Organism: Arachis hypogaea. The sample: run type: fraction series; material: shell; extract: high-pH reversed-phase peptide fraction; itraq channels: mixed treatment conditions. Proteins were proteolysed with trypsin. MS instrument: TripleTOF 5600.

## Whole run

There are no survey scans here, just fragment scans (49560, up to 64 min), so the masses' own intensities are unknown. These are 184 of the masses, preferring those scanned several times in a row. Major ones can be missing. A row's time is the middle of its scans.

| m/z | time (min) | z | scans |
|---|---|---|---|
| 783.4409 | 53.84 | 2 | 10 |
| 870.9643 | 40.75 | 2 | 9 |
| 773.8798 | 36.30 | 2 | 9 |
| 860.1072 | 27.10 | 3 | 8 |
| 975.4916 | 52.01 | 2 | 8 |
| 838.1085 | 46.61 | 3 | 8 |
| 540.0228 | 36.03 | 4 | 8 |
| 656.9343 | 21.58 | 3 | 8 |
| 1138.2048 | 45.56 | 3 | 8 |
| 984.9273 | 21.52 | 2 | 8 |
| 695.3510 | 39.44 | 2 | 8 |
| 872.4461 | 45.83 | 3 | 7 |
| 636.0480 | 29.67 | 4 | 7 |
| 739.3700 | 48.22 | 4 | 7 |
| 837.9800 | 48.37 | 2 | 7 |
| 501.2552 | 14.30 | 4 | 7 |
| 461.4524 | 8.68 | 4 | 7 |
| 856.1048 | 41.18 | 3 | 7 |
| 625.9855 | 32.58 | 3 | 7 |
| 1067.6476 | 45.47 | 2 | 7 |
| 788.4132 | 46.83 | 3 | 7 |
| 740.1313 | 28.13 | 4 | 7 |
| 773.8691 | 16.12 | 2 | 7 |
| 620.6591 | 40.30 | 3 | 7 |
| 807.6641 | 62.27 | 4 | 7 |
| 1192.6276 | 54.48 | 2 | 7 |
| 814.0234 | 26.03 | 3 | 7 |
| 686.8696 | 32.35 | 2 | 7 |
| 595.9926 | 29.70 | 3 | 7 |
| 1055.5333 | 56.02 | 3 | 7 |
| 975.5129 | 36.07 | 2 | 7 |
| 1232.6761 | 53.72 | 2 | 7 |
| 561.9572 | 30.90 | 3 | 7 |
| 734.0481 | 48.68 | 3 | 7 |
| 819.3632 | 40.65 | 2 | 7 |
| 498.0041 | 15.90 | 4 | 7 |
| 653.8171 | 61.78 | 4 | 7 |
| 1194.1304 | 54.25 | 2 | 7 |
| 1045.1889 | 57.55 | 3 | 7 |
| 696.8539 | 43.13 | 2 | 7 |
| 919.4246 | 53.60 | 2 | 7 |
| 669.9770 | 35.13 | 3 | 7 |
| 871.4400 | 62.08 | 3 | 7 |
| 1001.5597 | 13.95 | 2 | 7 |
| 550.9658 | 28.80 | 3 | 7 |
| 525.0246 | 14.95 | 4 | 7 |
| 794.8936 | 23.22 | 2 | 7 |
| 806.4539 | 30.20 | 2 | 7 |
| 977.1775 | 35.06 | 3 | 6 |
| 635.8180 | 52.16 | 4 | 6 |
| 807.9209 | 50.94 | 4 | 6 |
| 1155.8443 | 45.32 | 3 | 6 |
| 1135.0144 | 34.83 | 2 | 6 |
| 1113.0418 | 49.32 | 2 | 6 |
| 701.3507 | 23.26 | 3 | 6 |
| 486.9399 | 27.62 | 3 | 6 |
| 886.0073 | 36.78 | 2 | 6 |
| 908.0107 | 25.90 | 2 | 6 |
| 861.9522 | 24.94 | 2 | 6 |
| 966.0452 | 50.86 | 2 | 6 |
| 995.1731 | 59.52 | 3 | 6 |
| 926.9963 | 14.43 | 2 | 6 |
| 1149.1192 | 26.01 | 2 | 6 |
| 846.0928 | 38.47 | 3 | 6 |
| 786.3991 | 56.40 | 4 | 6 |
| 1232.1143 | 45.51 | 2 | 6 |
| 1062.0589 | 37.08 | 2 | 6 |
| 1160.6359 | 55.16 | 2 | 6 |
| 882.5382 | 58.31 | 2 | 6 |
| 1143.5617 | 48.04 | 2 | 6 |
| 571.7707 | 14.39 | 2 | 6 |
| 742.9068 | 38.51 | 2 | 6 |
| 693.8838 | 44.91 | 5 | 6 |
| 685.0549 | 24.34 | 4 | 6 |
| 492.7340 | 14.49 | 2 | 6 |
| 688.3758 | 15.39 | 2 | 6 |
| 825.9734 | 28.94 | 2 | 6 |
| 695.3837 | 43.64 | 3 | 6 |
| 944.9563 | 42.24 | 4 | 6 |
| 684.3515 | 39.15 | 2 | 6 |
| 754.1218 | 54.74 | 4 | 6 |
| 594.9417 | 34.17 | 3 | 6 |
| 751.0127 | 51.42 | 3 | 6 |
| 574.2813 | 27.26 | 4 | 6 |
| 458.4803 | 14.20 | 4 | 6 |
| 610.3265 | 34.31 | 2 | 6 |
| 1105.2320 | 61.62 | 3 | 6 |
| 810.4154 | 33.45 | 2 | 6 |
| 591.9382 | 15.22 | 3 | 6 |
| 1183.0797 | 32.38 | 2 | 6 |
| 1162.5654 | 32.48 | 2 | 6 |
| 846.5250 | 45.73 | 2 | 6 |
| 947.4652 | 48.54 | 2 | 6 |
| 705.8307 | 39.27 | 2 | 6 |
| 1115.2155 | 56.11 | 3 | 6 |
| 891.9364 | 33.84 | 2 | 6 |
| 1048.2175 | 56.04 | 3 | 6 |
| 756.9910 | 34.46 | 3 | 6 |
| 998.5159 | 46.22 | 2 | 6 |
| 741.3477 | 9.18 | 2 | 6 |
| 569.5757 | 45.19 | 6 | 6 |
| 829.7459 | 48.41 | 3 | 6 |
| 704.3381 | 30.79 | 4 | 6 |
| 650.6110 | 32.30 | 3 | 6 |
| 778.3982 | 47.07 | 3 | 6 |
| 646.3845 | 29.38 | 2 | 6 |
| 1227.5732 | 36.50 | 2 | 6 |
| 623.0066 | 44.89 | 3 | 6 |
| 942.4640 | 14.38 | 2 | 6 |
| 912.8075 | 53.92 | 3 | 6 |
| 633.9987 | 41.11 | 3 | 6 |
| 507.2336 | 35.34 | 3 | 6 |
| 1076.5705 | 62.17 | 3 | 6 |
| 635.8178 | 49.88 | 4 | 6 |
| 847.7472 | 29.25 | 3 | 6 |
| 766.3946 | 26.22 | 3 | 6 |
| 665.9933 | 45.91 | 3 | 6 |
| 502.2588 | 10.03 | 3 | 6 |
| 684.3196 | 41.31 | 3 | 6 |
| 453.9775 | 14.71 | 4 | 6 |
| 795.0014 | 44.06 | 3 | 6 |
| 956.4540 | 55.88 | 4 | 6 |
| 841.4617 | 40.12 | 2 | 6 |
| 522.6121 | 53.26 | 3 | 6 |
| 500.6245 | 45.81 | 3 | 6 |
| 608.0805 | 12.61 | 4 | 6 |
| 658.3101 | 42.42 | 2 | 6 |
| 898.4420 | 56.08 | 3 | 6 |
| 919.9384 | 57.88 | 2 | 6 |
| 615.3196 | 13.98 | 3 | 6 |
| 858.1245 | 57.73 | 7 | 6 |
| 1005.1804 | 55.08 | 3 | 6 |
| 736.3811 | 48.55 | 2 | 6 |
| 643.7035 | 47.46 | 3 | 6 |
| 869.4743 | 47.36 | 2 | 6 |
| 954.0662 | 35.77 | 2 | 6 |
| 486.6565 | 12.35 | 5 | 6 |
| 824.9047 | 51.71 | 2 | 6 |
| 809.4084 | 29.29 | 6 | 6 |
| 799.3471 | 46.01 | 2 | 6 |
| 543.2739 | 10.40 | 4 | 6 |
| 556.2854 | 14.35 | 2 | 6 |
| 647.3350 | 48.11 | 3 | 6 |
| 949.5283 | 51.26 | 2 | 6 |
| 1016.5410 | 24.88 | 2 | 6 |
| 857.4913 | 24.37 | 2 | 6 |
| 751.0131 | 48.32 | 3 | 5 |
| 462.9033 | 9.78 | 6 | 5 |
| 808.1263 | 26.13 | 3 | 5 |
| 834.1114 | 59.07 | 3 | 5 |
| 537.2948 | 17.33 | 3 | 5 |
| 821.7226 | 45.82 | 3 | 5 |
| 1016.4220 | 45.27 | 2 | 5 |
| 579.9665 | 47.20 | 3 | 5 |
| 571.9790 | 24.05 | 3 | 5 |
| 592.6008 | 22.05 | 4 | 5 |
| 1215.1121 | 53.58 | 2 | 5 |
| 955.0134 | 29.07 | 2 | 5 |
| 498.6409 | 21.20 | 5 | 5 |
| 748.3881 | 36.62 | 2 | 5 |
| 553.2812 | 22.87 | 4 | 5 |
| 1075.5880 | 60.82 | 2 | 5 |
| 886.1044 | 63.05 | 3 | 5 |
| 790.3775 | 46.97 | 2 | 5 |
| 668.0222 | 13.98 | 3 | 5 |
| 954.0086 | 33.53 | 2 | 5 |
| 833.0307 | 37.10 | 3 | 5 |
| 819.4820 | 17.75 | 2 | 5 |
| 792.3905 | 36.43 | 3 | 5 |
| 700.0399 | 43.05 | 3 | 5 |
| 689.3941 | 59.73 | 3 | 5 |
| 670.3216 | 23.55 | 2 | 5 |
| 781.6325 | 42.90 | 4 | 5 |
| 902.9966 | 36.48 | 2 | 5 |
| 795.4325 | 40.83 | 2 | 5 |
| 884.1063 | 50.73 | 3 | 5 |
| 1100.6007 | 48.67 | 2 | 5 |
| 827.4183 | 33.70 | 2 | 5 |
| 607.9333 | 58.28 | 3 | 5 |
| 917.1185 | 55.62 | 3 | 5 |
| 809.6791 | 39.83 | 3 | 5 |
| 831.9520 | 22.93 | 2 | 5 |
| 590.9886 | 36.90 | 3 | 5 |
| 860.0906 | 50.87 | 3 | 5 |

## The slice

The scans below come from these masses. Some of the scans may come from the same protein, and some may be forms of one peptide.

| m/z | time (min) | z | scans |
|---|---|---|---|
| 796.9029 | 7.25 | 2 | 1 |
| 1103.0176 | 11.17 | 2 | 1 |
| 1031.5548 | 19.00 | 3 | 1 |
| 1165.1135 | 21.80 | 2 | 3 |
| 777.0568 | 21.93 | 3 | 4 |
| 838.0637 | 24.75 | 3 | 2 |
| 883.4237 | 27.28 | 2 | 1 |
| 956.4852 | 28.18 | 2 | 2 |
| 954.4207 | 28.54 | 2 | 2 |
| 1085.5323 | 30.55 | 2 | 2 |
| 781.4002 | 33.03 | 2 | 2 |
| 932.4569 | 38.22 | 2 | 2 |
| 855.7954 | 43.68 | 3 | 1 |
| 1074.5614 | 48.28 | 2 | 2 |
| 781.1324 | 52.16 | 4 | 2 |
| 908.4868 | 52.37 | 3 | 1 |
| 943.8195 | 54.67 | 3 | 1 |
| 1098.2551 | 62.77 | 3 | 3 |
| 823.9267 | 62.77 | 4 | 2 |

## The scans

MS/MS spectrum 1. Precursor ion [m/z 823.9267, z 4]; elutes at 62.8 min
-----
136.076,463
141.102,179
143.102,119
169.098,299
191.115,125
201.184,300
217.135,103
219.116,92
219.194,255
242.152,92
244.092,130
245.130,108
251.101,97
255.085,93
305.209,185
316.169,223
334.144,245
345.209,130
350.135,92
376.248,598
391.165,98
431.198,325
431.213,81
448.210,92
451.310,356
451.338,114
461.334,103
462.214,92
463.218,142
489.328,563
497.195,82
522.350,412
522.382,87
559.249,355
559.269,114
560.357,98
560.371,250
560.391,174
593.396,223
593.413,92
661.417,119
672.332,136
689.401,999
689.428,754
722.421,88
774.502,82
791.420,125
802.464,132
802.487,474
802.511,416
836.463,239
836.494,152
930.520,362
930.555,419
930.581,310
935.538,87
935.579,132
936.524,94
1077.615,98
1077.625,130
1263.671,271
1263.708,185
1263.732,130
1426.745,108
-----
Hits:
#1 (+304.21)-AIAEIQFADYIFPAFDQIVNEAAK(+304.21) (high, 99%)
Annotated peaks:
| m/z | ion |
|---|---|
| 136.076 | imm(Y) |
| 141.102 | internal PA-28 |
| 169.098 | internal PA |
| 217.135 | internal FP-28 |
| 244.092 | internal DQ |
| 245.130 | internal FP |
| 305.209 | tag ion |
| 350.135 | internal ADY |
| 376.248 | b1 |
| 451.310 | y1 |
| 461.334 | a2 |
| 463.218 | internal ADYI |
| 489.328 | b2 |
| 497.195 | internal FADY |
| 522.350 | y2 |
| 559.249 | internal PAFDQ |
| 560.371 | b3 |
| 593.396 | y3 |
| 661.417 | a4 |
| 672.332 | internal PAFDQI |
| 689.401 | b4 |
| 722.421 | y4 |
| 774.502 | a5 |
| 802.487 | b5 |
| 836.463 | y5 |
| 930.555 | b6 |
| 935.538 | y6 |
| 1077.625 | b7 |
| 1263.671 | b9 |
| 1426.745 | b10 |

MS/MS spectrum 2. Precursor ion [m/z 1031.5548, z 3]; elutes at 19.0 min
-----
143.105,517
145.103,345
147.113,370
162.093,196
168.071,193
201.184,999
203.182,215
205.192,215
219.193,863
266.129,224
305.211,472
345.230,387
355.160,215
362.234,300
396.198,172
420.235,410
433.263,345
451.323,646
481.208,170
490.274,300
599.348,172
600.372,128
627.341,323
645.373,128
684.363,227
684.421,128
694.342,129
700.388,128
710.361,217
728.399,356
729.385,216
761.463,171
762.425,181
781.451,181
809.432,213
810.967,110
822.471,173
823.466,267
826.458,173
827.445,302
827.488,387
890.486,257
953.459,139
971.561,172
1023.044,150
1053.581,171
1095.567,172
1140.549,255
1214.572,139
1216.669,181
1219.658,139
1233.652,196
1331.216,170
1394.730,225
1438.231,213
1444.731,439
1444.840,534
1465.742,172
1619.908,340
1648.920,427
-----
Hits:
#1 (+304.21)-GAGHTVPEYK(+304.21)PQESLEFYK(+304.21) (high, 99%)
Annotated peaks:
| m/z | ion |
|---|---|
| 266.129 | internal AGH |
| 305.211 | tag ion |
| 355.160 | internal PQE |
| 362.234 | b1 |
| 433.263 | b2 |
| 451.323 | y1 |
| 490.274 | b3 |
| 599.348 | a4 |
| 627.341 | b4 |
| 710.361 | b5-18 |
| 728.399 | b5 |
| 761.463 | y3 |
| 809.432 | b6-18 |
| 822.471 | internal PEYK(+304.21) |
| 827.488 | b6 |
| 890.486 | y4 |
| 1053.581 | b8 |
| 1216.669 | b9 |
| 1219.658 | y7 |
| 1233.652 | y15^2+ |
| 1444.731 | y9 |
| 1648.920 | b10 |

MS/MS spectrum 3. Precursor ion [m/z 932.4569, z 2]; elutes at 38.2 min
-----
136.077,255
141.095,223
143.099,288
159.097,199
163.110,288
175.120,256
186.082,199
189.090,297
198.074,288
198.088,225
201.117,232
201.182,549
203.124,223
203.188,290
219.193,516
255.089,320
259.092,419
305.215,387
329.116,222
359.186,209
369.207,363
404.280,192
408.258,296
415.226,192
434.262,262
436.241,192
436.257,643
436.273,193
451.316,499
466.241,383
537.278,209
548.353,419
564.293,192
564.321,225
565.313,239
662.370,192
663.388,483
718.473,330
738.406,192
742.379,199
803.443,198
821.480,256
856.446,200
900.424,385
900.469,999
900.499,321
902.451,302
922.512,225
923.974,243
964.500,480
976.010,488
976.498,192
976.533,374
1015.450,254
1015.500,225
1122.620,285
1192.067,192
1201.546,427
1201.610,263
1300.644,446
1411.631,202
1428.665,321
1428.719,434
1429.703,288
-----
Hits:
#1 (+304.21)-MQVWDYTGLGYAR (high, 99%)
Annotated peaks:
| m/z | ion |
|---|---|
| 136.077 | imm(Y) |
| 175.120 | y1 |
| 305.215 | tag ion |
| 369.207 | y7^2+ |
| 408.258 | a1 |
| 436.257 | b1 |
| 466.241 | y4 |
| 564.321 | b2 |
| 663.388 | b3 |
| 900.469 | y8 |
| 923.974 | prec-17^2+ |
| 964.500 | b5 |
| 1015.500 | y9 |
| 1201.546 | y10 |
| 1300.644 | y11 |
| 1428.719 | y12 |
| 1429.703 | y12 iso1 |

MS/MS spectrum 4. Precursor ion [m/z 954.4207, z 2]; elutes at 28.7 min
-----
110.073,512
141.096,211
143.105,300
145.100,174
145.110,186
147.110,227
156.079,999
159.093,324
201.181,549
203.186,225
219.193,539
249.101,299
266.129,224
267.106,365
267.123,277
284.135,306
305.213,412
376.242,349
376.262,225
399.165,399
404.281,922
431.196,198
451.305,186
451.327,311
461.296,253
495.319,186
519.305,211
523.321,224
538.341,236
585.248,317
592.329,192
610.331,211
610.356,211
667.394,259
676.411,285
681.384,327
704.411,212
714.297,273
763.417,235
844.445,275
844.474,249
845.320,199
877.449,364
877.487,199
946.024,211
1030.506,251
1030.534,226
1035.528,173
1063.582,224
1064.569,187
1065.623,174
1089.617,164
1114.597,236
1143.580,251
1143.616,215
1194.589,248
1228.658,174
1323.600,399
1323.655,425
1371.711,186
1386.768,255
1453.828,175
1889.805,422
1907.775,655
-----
Hits:
#1 (+304.21)-VGSQSNWMEWDQH (high, 99%)
Annotated peaks:
| m/z | ion |
|---|---|
| 110.073 | imm(H) |
| 156.079 | y1 |
| 159.093 | imm(W) |
| 266.129 | y2-18 |
| 267.106 | y2-17 |
| 284.135 | y2 |
| 305.213 | tag ion |
| 399.165 | y3 |
| 404.281 | b1 |
| 461.296 | b2 |
| 585.248 | y4 |
| 676.411 | b4 |
| 714.297 | y5 |
| 763.417 | b5 |
| 845.320 | y6 |
| 877.487 | b6 |
| 1063.582 | b7 |
| 1064.569 | b7 iso1 |
| 1194.589 | b8 |
| 1323.655 | b9 |

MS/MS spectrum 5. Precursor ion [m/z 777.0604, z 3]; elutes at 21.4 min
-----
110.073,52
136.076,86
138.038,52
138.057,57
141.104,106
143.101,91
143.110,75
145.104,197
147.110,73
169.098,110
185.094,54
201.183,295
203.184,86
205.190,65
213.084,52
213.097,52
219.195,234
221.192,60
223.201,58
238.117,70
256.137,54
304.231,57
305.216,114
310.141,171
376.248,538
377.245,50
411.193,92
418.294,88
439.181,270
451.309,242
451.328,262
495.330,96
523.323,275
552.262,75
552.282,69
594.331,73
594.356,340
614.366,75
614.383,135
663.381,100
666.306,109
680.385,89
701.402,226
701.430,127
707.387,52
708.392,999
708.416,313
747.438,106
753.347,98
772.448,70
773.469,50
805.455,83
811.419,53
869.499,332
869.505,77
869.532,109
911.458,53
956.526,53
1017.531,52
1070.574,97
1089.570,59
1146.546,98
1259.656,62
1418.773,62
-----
Hits:
#1 (+304.21)-AFANPPDELNSPASYK(+304.21) (high, 99%)
Annotated peaks:
| m/z | ion |
|---|---|
| 136.076 | imm(Y) |
| 141.104 | internal PA-28 |
| 169.098 | internal PA |
| 185.094 | internal SP |
| 213.084 | internal PD |
| 305.216 | tag ion |
| 310.141 | internal PPD |
| 376.248 | b1 |
| 377.245 | b1 iso1 |
| 439.181 | internal PPDE |
| 451.328 | y1 |
| 495.330 | a2 |
| 523.323 | b2 |
| 552.262 | internal PPDEL |
| 594.356 | b3 |
| 614.383 | y2 |
| 666.306 | internal PPDELN |
| 701.402 | y3 |
| 708.392 | b4 |
| 772.448 | y4 |
| 805.455 | b5 |
| 811.419 | y12^2+ |
| 869.505 | y5 |
| 956.526 | y6 |
| 1017.531 | b7 |
| 1070.574 | y7 |
| 1146.546 | b8 |
| 1259.656 | b9 |

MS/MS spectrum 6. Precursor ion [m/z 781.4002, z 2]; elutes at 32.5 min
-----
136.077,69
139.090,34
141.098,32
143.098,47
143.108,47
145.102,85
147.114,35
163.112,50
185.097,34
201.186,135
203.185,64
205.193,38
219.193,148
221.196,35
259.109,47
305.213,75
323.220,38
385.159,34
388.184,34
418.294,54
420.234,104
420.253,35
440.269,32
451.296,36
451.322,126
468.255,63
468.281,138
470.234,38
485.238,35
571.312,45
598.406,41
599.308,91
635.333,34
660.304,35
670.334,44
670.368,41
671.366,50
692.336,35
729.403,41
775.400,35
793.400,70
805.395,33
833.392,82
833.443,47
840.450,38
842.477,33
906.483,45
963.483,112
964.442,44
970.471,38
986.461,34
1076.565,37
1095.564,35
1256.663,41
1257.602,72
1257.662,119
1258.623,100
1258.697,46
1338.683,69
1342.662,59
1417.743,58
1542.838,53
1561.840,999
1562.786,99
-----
Hits:
#1 (+304.21)-YMAYMFK(+304.21) (high, 99%)
Annotated peaks:
| m/z | ion |
|---|---|
| 136.077 | imm(Y) |
| 305.213 | tag ion |
| 440.269 | a1 |
| 451.322 | y1 |
| 468.281 | b1 |
| 571.312 | a2 |
| 598.406 | y2 |
| 599.308 | b2 |
| 670.368 | b3 |
| 729.403 | y3 |
| 833.392 | b4 |
| 964.442 | b5 |
| 1561.840 | prec |

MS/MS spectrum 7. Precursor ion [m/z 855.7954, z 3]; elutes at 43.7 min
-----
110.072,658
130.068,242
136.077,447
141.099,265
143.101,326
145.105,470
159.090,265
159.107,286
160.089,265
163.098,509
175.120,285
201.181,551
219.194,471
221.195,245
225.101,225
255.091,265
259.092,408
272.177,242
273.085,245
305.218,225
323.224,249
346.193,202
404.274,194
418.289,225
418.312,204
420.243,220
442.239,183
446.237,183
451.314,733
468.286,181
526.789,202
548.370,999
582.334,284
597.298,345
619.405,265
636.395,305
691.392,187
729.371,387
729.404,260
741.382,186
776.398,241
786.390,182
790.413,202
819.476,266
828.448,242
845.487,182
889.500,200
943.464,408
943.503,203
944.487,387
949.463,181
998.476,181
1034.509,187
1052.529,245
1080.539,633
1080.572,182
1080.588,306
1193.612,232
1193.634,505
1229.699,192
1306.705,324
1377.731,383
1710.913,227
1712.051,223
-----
Hits:
#1 (+304.21)-YNFVDHLLAAQGLAEAPK(+304.21) (high, 99%)
Annotated peaks:
| m/z | ion |
|---|---|
| 110.072 | imm(H) |
| 136.077 | imm(Y) |
| 451.314 | y1 |
| 468.286 | b1 |
| 548.370 | y2 |
| 582.334 | b2 |
| 597.298 | b7^2+ |
| 619.405 | y3 |
| 729.371 | b3 |
| 819.476 | y5 |
| 828.448 | b4 |
| 943.464 | b5 |
| 1052.529 | a6 |
| 1080.539 | b6 |
| 1193.634 | b7 |
| 1306.705 | b8 |
| 1377.731 | b9 |

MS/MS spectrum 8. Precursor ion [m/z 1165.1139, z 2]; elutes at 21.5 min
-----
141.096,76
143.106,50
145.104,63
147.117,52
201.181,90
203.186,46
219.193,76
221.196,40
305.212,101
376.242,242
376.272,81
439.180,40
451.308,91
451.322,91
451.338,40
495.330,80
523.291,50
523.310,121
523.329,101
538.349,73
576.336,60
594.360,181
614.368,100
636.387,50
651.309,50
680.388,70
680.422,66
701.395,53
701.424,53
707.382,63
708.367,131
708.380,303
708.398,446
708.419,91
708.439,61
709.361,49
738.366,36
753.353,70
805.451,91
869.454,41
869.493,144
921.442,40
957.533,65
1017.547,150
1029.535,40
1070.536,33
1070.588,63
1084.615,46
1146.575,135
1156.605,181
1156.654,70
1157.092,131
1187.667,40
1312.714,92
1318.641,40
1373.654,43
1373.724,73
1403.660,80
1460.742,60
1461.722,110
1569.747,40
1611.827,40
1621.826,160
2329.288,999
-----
Same neutral mass as scan 5, in a different charge state and at about the same time. The peaks in common include scan 5's b2, b3, b4, b5, b7, y1, y5 and y7.
Hits:
#1 (+304.21)-AFANPPDELNSPASYK(+304.21) (high, 99%)
Annotated peaks:
| m/z | ion |
|---|---|
| 305.212 | tag ion |
| 376.242 | b1 |
| 439.180 | internal PPDE |
| 451.322 | y1 |
| 495.330 | a2 |
| 523.310 | b2 |
| 576.336 | b3-18 |
| 594.360 | b3 |
| 614.368 | y2 |
| 701.424 | y3 |
| 708.398 | b4 |
| 805.451 | b5 |
| 869.493 | y5 |
| 1017.547 | b7 |
| 1070.588 | y7 |
| 1146.575 | b8 |
| 1156.605 | prec-17^2+ |
| 1157.092 | prec-17^2+ iso1 |
| 1312.714 | y9 |
| 1373.724 | b10 |
| 1460.742 | b11 |
| 1611.827 | b13-17 |
| 1621.826 | y12 |

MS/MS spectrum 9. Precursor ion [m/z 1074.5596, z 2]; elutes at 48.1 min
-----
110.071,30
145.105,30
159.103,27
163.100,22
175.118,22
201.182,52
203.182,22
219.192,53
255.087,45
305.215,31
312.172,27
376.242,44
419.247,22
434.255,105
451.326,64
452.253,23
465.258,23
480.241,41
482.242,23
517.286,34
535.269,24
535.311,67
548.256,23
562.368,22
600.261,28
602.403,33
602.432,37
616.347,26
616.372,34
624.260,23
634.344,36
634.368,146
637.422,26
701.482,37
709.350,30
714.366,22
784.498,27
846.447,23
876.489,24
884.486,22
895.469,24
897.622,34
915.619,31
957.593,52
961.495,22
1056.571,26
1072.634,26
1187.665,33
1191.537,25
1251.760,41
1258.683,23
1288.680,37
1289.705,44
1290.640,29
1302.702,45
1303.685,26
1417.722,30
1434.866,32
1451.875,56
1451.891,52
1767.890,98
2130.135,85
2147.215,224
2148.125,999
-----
Hits:
#1 (+304.21)-ETVPDDDDLLSSILVGR (high, 99%)
Annotated peaks:
| m/z | ion |
|---|---|
| 175.118 | y1 |
| 305.215 | tag ion |
| 434.255 | b1 |
| 517.286 | b2-18 |
| 535.311 | b2 |
| 616.372 | b3-18 |
| 634.368 | b3 |
| 709.350 | y13^2+ |
| 846.447 | b5 |
| 957.593 | y9 |
| 961.495 | b6 |
| 1072.634 | y10 |
| 1187.665 | y11 |
| 1191.537 | b8 |
| 1302.702 | y12 |
| 1303.685 | y12 iso1 |
| 1417.722 | b10 |
| 2148.125 | prec |

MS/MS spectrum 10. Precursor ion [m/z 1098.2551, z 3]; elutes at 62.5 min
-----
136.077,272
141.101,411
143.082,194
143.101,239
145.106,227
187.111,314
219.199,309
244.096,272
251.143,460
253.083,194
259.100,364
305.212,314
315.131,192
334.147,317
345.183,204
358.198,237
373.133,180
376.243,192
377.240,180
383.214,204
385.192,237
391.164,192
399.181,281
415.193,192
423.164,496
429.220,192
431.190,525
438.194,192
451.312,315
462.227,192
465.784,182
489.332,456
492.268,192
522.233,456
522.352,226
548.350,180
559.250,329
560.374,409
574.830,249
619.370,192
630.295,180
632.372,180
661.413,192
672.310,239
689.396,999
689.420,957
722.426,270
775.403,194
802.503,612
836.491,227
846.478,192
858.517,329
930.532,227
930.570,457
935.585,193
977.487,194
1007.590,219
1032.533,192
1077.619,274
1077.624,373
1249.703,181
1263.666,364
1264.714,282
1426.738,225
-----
The same neutral mass as scan 1, in a different charge state and at about the same time. Shared peaks include that scan's b5, b6, b7, b9, b10, y1, y2 and y4.
Hits:
#1 (+304.21)-AIAEIQFADYIFPAFDQIVNEAAK(+304.21) (high, 99%)
Annotated peaks:
| m/z | ion |
|---|---|
| 136.077 | imm(Y) |
| 305.212 | tag ion |
| 315.131 | internal NEA |
| 376.243 | b1 |
| 391.164 | internal FDQ |
| 431.190 | internal PAFD |
| 451.312 | y1 |
| 489.332 | b2 |
| 522.352 | y2 |
| 559.250 | internal PAFDQ |
| 560.374 | b3 |
| 661.413 | a4 |
| 689.420 | b4 |
| 722.426 | y4 |
| 802.503 | b5 |
| 836.491 | y5 |
| 930.570 | b6 |
| 1077.624 | b7 |
| 1263.666 | b9 |
| 1426.738 | b10 |

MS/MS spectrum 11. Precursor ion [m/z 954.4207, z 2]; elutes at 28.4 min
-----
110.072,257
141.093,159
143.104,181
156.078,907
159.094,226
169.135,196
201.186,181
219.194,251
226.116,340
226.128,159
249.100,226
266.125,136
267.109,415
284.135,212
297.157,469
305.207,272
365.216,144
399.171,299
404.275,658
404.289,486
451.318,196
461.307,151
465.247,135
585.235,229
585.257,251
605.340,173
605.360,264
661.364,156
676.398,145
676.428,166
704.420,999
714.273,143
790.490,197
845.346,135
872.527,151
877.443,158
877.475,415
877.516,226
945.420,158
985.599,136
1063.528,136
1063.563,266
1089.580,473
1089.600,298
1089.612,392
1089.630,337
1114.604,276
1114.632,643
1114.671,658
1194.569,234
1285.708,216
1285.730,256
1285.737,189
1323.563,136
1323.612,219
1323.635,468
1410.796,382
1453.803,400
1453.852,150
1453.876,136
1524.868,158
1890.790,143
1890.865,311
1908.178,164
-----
Same precursor as scan 4 and at about the same time. Recurring here: scan 4's b6, b7, b8, b9, y1, y2, y3 and y4.
Hits:
#1 (+304.21)-VGSQSNWMEWDQH (high, 99%)
Annotated peaks:
| m/z | ion |
|---|---|
| 110.072 | imm(H) |
| 156.078 | y1 |
| 159.094 | imm(W) |
| 266.125 | y2-18 |
| 267.109 | y2-17 |
| 284.135 | y2 |
| 399.171 | y3 |
| 404.275 | b1 |
| 461.307 | b2 |
| 585.235 | y4 |
| 676.398 | b4 |
| 714.273 | y5 |
| 845.346 | y6 |
| 877.475 | b6 |
| 945.420 | prec-18^2+ |
| 1063.563 | b7 |
| 1194.569 | b8 |
| 1323.635 | b9 |

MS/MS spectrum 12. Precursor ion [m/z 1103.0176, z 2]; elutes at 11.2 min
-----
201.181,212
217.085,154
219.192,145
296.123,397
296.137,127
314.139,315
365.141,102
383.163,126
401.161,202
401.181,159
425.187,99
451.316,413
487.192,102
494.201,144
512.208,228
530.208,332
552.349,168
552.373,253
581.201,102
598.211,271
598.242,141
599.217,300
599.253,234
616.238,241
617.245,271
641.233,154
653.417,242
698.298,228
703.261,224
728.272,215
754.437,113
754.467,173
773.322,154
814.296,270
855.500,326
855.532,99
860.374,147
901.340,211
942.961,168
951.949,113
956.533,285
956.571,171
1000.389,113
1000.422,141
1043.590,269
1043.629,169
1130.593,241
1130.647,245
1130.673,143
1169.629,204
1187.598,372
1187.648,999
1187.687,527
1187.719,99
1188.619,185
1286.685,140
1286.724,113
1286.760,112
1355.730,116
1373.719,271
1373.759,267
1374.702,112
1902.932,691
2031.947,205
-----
Hits:
#1 (+42.01)-MEPSESESVGSSTTTTTK(+304.21) (high, 99%)
Annotated peaks:
| m/z | ion |
|---|---|
| 217.085 | internal SE |
| 296.123 | internal EPS-18 |
| 314.139 | internal EPS |
| 451.316 | y1 |
| 487.192 | b4 |
| 530.208 | internal PSESE |
| 552.373 | y2 |
| 598.211 | b5-18 |
| 616.238 | b5 |
| 617.245 | internal PSESES |
| 653.417 | y3 |
| 703.261 | b6 |
| 754.467 | y4 |
| 814.296 | b7-18 |
| 855.500 | y5 |
| 901.340 | b8-18 |
| 942.961 | y16-18^2+ |
| 951.949 | y16^2+ |
| 956.571 | y6 |
| 1000.389 | b9-18 |
| 1043.590 | y7 |
| 1130.647 | y8 |
| 1169.629 | y9-18 |
| 1187.648 | y9 |
| 1286.724 | y10 |
| 1355.730 | y11-18 |
| 1373.759 | y11 |
| 1902.932 | y16 |
| 2031.947 | y17 |

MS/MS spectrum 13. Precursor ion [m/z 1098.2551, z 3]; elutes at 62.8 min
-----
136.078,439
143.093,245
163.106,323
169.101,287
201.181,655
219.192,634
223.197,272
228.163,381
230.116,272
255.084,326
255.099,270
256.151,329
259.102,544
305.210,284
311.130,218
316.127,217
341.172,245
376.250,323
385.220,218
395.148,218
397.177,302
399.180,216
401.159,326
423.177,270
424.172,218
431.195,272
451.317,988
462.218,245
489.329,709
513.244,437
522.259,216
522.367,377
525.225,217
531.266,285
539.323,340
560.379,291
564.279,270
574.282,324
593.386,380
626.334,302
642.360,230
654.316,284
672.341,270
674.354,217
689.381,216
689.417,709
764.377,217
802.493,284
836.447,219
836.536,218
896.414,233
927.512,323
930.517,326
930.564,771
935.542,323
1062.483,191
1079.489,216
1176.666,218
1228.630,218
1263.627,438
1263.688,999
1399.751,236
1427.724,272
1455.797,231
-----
Same precursor as scan 10 and at about the same time. Shared peaks include scan 10's b1, b2, b3, b4, b5, b6, b9 and y1.
Hits:
#1 (+304.21)-AIAEIQFADYIFPAFDQIVNEAAK(+304.21) (high, 99%)
Annotated peaks:
| m/z | ion |
|---|---|
| 136.078 | imm(Y) |
| 305.210 | tag ion |
| 376.250 | b1 |
| 431.195 | internal PAFD |
| 451.317 | y1 |
| 489.329 | b2 |
| 522.367 | y2 |
| 560.379 | b3 |
| 593.386 | y3 |
| 672.341 | internal PAFDQI |
| 689.417 | b4 |
| 802.493 | b5 |
| 836.447 | y5 |
| 930.564 | b6 |
| 935.542 | y6 |
| 1176.666 | y8 |
| 1263.688 | b9 |

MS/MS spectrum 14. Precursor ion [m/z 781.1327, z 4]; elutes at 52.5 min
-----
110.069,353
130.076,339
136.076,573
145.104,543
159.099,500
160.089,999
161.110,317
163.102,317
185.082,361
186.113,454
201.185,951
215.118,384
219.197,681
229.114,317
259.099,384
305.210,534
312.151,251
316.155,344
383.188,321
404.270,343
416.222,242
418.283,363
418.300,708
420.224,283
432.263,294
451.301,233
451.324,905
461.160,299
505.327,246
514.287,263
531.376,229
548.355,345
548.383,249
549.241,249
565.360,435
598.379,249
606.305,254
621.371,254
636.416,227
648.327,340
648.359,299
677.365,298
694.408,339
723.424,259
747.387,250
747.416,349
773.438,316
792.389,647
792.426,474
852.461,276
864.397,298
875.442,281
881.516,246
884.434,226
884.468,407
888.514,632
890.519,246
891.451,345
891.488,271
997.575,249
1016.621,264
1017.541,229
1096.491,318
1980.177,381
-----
Hits:
#1 EGEHVFGVARIFASFNDTFIHVTDLSGR (low, 60%)
Annotated peaks:
| m/z | ion |
|---|---|
| 110.069 | imm(H) |
| 160.089 | y3^2+ |
| 215.118 | y2-17 |
| 316.155 | y6-17^2+ |
| 432.263 | y4 |
| 648.327 | y6 |
| 747.387 | y7 |
| 792.389 | b21^3+ |
| 884.468 | y8 |
| 997.575 | y9 |

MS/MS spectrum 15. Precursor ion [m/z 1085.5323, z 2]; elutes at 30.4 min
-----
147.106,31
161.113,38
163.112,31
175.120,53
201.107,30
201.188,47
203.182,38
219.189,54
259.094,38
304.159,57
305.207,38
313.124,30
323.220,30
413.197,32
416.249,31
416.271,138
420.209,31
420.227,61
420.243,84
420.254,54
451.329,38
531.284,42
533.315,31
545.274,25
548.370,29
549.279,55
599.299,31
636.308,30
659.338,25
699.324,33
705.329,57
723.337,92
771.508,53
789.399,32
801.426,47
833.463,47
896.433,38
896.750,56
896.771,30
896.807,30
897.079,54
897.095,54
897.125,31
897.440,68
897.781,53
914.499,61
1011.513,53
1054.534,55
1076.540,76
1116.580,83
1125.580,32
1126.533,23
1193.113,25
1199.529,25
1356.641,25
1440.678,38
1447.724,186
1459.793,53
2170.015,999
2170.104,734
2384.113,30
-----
Hits:
#1 (+304.21)-DESSPYAAMLAAQDVAAR (high, 99%)
Annotated peaks:
| m/z | ion |
|---|---|
| 175.120 | y1 |
| 305.207 | tag ion |
| 416.271 | y4 |
| 420.243 | b1 |
| 531.284 | y5 |
| 549.279 | b2 |
| 636.308 | b3 |
| 659.338 | y6 |
| 705.329 | b4-18 |
| 723.337 | b4 |
| 801.426 | y8 |
| 897.440 | y9-17 |
| 914.499 | y9 |
| 1054.534 | b7 |
| 1076.540 | prec-18^2+ |
| 1116.580 | y11 |
| 1125.580 | b8 |
| 1440.678 | b11 |
| 1447.724 | y14 |

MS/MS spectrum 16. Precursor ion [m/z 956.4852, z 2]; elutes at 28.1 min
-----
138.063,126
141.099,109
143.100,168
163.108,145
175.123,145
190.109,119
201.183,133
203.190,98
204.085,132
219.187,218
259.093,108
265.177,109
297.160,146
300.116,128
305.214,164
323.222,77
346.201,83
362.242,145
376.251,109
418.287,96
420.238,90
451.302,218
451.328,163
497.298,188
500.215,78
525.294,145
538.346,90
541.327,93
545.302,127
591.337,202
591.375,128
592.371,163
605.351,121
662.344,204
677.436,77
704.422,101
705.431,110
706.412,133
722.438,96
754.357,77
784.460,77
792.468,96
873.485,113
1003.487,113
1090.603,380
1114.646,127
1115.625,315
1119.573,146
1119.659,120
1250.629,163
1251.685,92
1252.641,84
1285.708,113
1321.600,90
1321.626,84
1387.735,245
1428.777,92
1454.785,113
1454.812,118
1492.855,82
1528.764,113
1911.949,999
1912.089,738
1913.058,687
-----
Hits:
#1 (+304.21)-GYHMVSGAVDVGLFR (high, 99%)
Annotated peaks:
| m/z | ion |
|---|---|
| 175.123 | y1 |
| 305.214 | tag ion |
| 362.242 | b1 |
| 497.298 | a2 |
| 525.294 | b2 |
| 591.375 | y5 |
| 662.344 | b3 |
| 706.412 | y6 |
| 1003.487 | y10-17 |
| 1119.573 | y11 |
| 1250.629 | y12 |
| 1321.626 | b10 |
| 1387.735 | y13 |

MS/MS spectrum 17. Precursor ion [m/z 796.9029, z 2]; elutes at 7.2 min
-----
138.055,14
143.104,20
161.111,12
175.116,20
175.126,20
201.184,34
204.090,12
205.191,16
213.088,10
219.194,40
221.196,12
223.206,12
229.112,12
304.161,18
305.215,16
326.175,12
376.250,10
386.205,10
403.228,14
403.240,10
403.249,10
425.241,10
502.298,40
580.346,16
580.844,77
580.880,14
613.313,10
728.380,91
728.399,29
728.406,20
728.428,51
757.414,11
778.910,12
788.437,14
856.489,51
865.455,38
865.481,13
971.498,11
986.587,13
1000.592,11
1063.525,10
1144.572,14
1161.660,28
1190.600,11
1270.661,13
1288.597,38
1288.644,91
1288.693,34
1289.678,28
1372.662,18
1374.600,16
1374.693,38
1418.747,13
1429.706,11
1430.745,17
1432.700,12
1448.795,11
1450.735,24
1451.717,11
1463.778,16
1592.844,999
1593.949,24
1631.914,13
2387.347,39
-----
Hits:
#1 (+42.01)-STSDK(+304.21)PEVVER (fairly high, 90%)
Annotated peaks:
| m/z | ion |
|---|---|
| 175.116 | y1 |
| 213.088 | b2-18 |
| 304.161 | y2 |
| 305.215 | tag ion |
| 386.205 | y3-17 |
| 403.228 | y3 |
| 502.298 | y4 |
| 580.844 | y7^2+ |
| 613.313 | y5-18 |
| 728.399 | y6 |
| 788.437 | prec-17^2+ |
| 865.455 | b5 |
| 1190.600 | b8 |
| 1289.678 | b9 |
| 1418.747 | b10 |
| 1463.778 | y10 |
| 1592.844 | prec |

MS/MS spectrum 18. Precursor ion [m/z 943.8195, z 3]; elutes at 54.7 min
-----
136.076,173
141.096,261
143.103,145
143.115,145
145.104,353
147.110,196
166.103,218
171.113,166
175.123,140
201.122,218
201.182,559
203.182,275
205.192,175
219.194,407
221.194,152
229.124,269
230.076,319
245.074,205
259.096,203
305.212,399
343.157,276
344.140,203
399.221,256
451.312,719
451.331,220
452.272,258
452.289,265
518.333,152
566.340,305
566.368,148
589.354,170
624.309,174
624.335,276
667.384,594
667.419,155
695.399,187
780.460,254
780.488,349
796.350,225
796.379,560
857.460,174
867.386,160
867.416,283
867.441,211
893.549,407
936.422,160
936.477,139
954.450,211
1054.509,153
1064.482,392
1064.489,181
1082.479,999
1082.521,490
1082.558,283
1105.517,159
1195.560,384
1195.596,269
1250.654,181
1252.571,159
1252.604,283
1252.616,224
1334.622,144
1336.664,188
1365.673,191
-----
Hits:
#1 (+304.21)-FGDGDASQIGLDLDEVLLTDK(+304.21) (high, 99%)
Annotated peaks:
| m/z | ion |
|---|---|
| 230.076 | internal GDG |
| 305.212 | tag ion |
| 399.221 | internal IGLD |
| 451.312 | y1 |
| 452.289 | b1 |
| 566.340 | y2 |
| 624.335 | b3 |
| 667.384 | y3 |
| 780.460 | y11-18^2+ |
| 780.488 | y4 |
| 796.379 | b5 |
| 867.416 | b6 |
| 893.549 | y5 |
| 936.422 | b7-18 |
| 954.450 | b7 |
| 1054.509 | a8 |
| 1064.489 | b8-18 |
| 1082.521 | b8 |
| 1195.596 | b9 |
| 1252.616 | b10 |
| 1365.673 | b11 |

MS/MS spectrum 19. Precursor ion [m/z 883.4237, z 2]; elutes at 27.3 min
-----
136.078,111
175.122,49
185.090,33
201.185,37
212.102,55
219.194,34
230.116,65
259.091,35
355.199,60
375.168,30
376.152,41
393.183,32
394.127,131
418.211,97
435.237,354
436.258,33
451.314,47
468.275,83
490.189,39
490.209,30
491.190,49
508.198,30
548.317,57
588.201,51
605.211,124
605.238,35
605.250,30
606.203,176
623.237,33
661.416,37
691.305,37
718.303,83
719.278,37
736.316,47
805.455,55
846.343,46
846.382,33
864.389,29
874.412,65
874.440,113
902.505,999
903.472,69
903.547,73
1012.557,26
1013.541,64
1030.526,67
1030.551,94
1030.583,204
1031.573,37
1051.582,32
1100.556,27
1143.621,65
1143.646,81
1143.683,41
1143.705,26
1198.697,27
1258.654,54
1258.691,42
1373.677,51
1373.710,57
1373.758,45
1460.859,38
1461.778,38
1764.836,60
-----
Hits:
#1 QTYDDIQPGSIIPYR (high, 99%)
Annotated peaks:
| m/z | ion |
|---|---|
| 136.078 | imm(Y) |
| 175.122 | y1 |
| 212.102 | b2-18 |
| 230.116 | b2 |
| 355.199 | internal PGSI |
| 375.168 | b3-18 |
| 376.152 | b3-17 |
| 393.183 | b3 |
| 394.127 | internal YDD |
| 418.211 | y3-17 |
| 435.237 | y3 |
| 490.189 | b4-18 |
| 491.190 | b4-17 |
| 508.198 | b4 |
| 548.317 | y4 |
| 605.211 | b5-18 |
| 606.203 | b5-17 |
| 623.237 | b5 |
| 661.416 | y5 |
| 718.303 | b6-18 |
| 719.278 | b6-17 |
| 736.316 | b6 |
| 805.455 | y7 |
| 846.382 | b7-18 |
| 864.389 | b7 |
| 874.440 | prec-18^2+ |
| 902.505 | y8 |
| 1012.557 | y9-18 |
| 1013.541 | y9-17 |
| 1030.583 | y9 |
| 1031.573 | y9 iso1 |
| 1143.646 | y10 |
| 1258.691 | y11 |
| 1373.710 | y12 |

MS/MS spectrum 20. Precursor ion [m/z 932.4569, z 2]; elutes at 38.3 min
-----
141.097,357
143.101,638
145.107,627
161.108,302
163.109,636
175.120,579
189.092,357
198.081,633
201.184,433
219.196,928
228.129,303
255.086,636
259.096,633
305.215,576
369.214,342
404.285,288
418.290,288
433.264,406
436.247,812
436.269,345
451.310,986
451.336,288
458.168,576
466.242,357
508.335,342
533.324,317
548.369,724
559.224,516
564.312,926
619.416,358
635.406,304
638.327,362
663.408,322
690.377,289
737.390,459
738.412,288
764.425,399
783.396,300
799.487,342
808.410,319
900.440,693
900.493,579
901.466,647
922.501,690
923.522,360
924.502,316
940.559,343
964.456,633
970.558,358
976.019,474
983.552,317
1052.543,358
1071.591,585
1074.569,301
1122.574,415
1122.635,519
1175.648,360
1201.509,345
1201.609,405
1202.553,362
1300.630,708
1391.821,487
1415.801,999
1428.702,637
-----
Same precursor as scan 3 and at about the same time. Shared peaks include scan 3's b1, b2, y1, y4, y7^2+, y11 and y12.
Hits:
#1 (+304.21)-MQVWDYTGLGYAR (high, 99%)
Annotated peaks:
| m/z | ion |
|---|---|
| 175.120 | y1 |
| 305.215 | tag ion |
| 369.214 | y7^2+ |
| 436.247 | b1 |
| 466.242 | y4 |
| 564.312 | b2 |
| 635.406 | a3 |
| 737.390 | y7 |
| 900.440 | y8 |
| 964.456 | b5 |
| 1201.609 | y10 |
| 1300.630 | y11 |
| 1428.702 | y12 |

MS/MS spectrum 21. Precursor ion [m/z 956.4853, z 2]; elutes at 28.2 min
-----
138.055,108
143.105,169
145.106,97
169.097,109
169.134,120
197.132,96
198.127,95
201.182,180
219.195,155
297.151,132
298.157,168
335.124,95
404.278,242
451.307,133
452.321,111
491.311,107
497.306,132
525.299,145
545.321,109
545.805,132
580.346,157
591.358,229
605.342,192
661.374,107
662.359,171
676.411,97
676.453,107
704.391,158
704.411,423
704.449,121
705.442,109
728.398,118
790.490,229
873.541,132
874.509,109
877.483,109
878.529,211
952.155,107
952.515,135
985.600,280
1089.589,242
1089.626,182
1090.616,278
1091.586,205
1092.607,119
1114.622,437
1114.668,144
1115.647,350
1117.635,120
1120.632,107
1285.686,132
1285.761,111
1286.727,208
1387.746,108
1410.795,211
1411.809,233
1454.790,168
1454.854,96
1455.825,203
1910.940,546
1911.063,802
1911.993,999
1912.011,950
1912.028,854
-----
The same precursor as scan 16 and at about the same time. The peaks in common include scan 16's b2, b3 and y13.
Hits:
#1 (+304.21)-GYHMVSGAVDVGLFR (low, 60%)
Annotated peaks:
| m/z | ion |
|---|---|
| 497.306 | a2 |
| 525.299 | b2 |
| 591.358 | y5 |
| 662.359 | b3 |
| 1387.746 | y13 |
| 1912.011 | prec |

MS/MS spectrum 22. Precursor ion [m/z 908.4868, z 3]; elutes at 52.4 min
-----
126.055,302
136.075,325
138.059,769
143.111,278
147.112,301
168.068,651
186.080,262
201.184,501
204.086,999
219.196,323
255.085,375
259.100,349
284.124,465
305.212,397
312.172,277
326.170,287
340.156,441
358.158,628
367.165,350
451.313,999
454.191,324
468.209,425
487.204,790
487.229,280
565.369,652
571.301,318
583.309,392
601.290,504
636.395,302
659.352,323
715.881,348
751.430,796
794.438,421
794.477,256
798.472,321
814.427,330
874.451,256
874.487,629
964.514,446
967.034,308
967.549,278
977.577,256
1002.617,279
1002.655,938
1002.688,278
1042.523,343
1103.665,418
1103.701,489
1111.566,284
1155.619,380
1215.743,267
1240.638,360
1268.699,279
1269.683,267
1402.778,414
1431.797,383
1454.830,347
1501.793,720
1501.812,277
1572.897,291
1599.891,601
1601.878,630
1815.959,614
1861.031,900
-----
Hits:
#1 (+304.21)-FMQVTMILPLTGQQYSQK(+304.21) picked at isotope +2 (low, 55%)
#2 (+304.21)-FMQVTMILPLTGQQYSQ(+0.98)K(+304.21) picked at isotope +1 (very low, 10%)
#3 (+304.21)-FMQVTMILPLTGQ(+0.98)QYSQK(+304.21) picked at isotope +1 (very low, 5%)
#4 (+304.21)-FMQVTMILPLTGQQ(+0.98)YSQK(+304.21) picked at isotope +1 (very low, 5%)
A deamidated peptide is hard to tell from a heavier isotope of the unmodified one.
Annotated peaks (best match):
| m/z | ion |
|---|---|
| 136.075 | imm(Y) |
| 305.212 | tag ion |
| 451.313 | y1 |
| 583.309 | b2 |
| 1042.523 | b6 |
| 1155.619 | b7 |
| 1268.699 | b8 |
| 1269.683 | b8 iso1 |

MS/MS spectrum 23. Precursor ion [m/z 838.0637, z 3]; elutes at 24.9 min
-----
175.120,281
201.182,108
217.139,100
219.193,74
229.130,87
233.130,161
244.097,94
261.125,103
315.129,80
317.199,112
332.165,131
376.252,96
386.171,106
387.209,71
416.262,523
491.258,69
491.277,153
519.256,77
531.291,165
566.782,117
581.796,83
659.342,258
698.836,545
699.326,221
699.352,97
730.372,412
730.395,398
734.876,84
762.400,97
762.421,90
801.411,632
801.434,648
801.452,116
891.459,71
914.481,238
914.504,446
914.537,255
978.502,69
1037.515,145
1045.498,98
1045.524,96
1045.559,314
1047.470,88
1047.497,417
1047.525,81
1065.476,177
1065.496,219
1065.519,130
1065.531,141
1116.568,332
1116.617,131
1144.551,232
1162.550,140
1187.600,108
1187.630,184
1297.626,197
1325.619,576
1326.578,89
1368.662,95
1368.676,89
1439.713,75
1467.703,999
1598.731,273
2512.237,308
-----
Compared with scan 15, the neutral mass is about 342.12 Da heavier. Recurring here: scan 15's y1, y4, y5, y6, y8, y9 and y11. Moved by the same mass: scan 15's b8 to 1467.703 (b11 here).
Hits:
#1 (+304.21)-ADRDESSPYAAMLAAQDVAAR (high, 99%)
Annotated peaks:
| m/z | ion |
|---|---|
| 175.120 | y1 |
| 229.130 | y2-17 |
| 233.130 | internal PY-28 |
| 244.097 | internal QD |
| 261.125 | internal PY |
| 315.129 | internal AQD |
| 317.199 | y3 |
| 332.165 | internal PYA |
| 376.252 | b1 |
| 386.171 | internal AAQD |
| 387.209 | internal AAML |
| 416.262 | y4 |
| 491.277 | b2 |
| 531.291 | y5 |
| 581.796 | b8^2+ |
| 659.342 | y6 |
| 698.836 | b10^2+ |
| 699.326 | b10^2+ iso1 |
| 730.395 | y7 |
| 762.400 | b4 |
| 801.411 | y8 |
| 891.459 | b5 |
| 914.504 | y9 |
| 978.502 | b6 |
| 1037.515 | a7 |
| 1045.559 | y10 |
| 1047.497 | b7-18 |
| 1065.519 | b7 |
| 1116.568 | y11 |
| 1144.551 | b8-18 |
| 1162.550 | b8 |
| 1187.630 | y12 |
| 1297.626 | a9 |
| 1325.619 | b9 |
| 1439.713 | a11 |
| 1467.703 | b11 |
| 1598.731 | b12 |
| 2512.237 | prec |

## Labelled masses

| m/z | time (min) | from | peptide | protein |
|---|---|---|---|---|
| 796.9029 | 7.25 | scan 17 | (+42.01)-STSDK(+304.21)PEVVER | Water stress and hypersensitive response domain-containing protein (A0A445A9D6) |
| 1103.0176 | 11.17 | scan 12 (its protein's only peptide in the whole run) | (+42.01)-MEPSESESVGSSTTTTTK(+304.21) | C3H1-type domain-containing protein (A0A445DWR0) (rests on one peptide) |
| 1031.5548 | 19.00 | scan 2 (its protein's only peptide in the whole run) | (+304.21)-GAGHTVPEYK(+304.21)PQESLEFYK(+304.21) | Carboxypeptidase (A0A444XDS2) (rests on one peptide) |
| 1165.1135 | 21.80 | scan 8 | (+304.21)-AFANPPDELNSPASYK(+304.21) | DUF3700 domain-containing protein (A0A445BYK5) |
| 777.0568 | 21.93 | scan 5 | (+304.21)-AFANPPDELNSPASYK(+304.21) | DUF3700 domain-containing protein (A0A445BYK5) |
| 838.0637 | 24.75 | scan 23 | (+304.21)-ADRDESSPYAAMLAAQDVAAR | 40S ribosomal protein S14 (A0A444YJM4) |
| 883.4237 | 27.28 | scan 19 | QTYDDIQPGSIIPYR | Water stress and hypersensitive response domain-containing protein (A0A445A9D6) |
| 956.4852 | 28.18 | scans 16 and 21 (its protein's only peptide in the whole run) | (+304.21)-GYHMVSGAVDVGLFR | HpcH/HpaI aldolase/citrate lyase domain-containing protein (A0A444XA21) (rests on one peptide) |
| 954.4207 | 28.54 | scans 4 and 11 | (+304.21)-VGSQSNWMEWDQH | DUF3700 domain-containing protein (A0A445BYK5) |
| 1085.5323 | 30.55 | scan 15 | (+304.21)-DESSPYAAMLAAQDVAAR | 40S ribosomal protein S14 (A0A444YJM4) |
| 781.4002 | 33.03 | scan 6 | (+304.21)-YMAYMFK(+304.21) | Glyceraldehyde-3-phosphate dehydrogenase (A0A444Y0K0) |
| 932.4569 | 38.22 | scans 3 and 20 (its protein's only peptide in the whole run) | (+304.21)-MQVWDYTGLGYAR | COQ6 (rests on one peptide) |
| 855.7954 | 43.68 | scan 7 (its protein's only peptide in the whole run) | (+304.21)-YNFVDHLLAAQGLAEAPK(+304.21) | cytokinin dehydrogenase (A0A445ENX5) (rests on one peptide) |
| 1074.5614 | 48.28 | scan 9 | (+304.21)-ETVPDDDDLLSSILVGR | Sister chromatid cohesion 1 protein (A0A445DCI0) |
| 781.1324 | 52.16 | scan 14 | EGEHVFGVARIFASFNDTFIHVTDLSGR (uncertain) | 40S ribosomal protein S14 (A0A444YJM4), if the peptide is right |
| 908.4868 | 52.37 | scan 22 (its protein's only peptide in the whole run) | (+304.21)-FMQVTMILPLTGQQYSQK(+304.21) picked at isotope +2 (uncertain) | Chalcone-flavonone isomerase family protein (A0A444XU33), if the peptide is right (rests on one peptide) |
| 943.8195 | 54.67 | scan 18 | (+304.21)-FGDGDASQIGLDLDEVLLTDK(+304.21) | Sister chromatid cohesion 1 protein (A0A445DCI0) |
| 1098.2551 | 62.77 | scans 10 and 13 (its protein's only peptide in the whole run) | (+304.21)-AIAEIQFADYIFPAFDQIVNEAAK(+304.21) | 3-methyl-2-oxobutanoate dehydrogenase (2-methylpropanoyl-transferring) (A0A445D2C3) (rests on one peptide) |
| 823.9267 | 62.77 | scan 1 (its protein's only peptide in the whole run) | (+304.21)-AIAEIQFADYIFPAFDQIVNEAAK(+304.21) | 3-methyl-2-oxobutanoate dehydrogenase (2-methylpropanoyl-transferring) (A0A445D2C3) (rests on one peptide) |

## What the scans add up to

- Scans 4, 5, 8 and 11: 2 peptides of DUF3700 domain-containing protein (Ahy_A08g040233, A0A445BYK5). These scans cover residues 8-23 and 243-255 of its 255 residues.
- Scans 9 and 18: 2 peptides of Sister chromatid cohesion 1 protein (Ahy_A04g017952, A0A445DCI0). These scans cover residues 164-184 and 597-613 of its 1142 residues.
- Scans 15 and 23: 2 peptides of 40S ribosomal protein S14 (Ahy_A03g010432, A0A444YJM4). These scans cover residues 63-83 of its 150 residues. Scan 14 may belong here too.
- Scans 17 and 19: 2 peptides of Water stress and hypersensitive response domain-containing protein (Ahy_B03g068344, A0A445A9D6). These scans cover residues 2-12 and 137-151 of its 323 residues.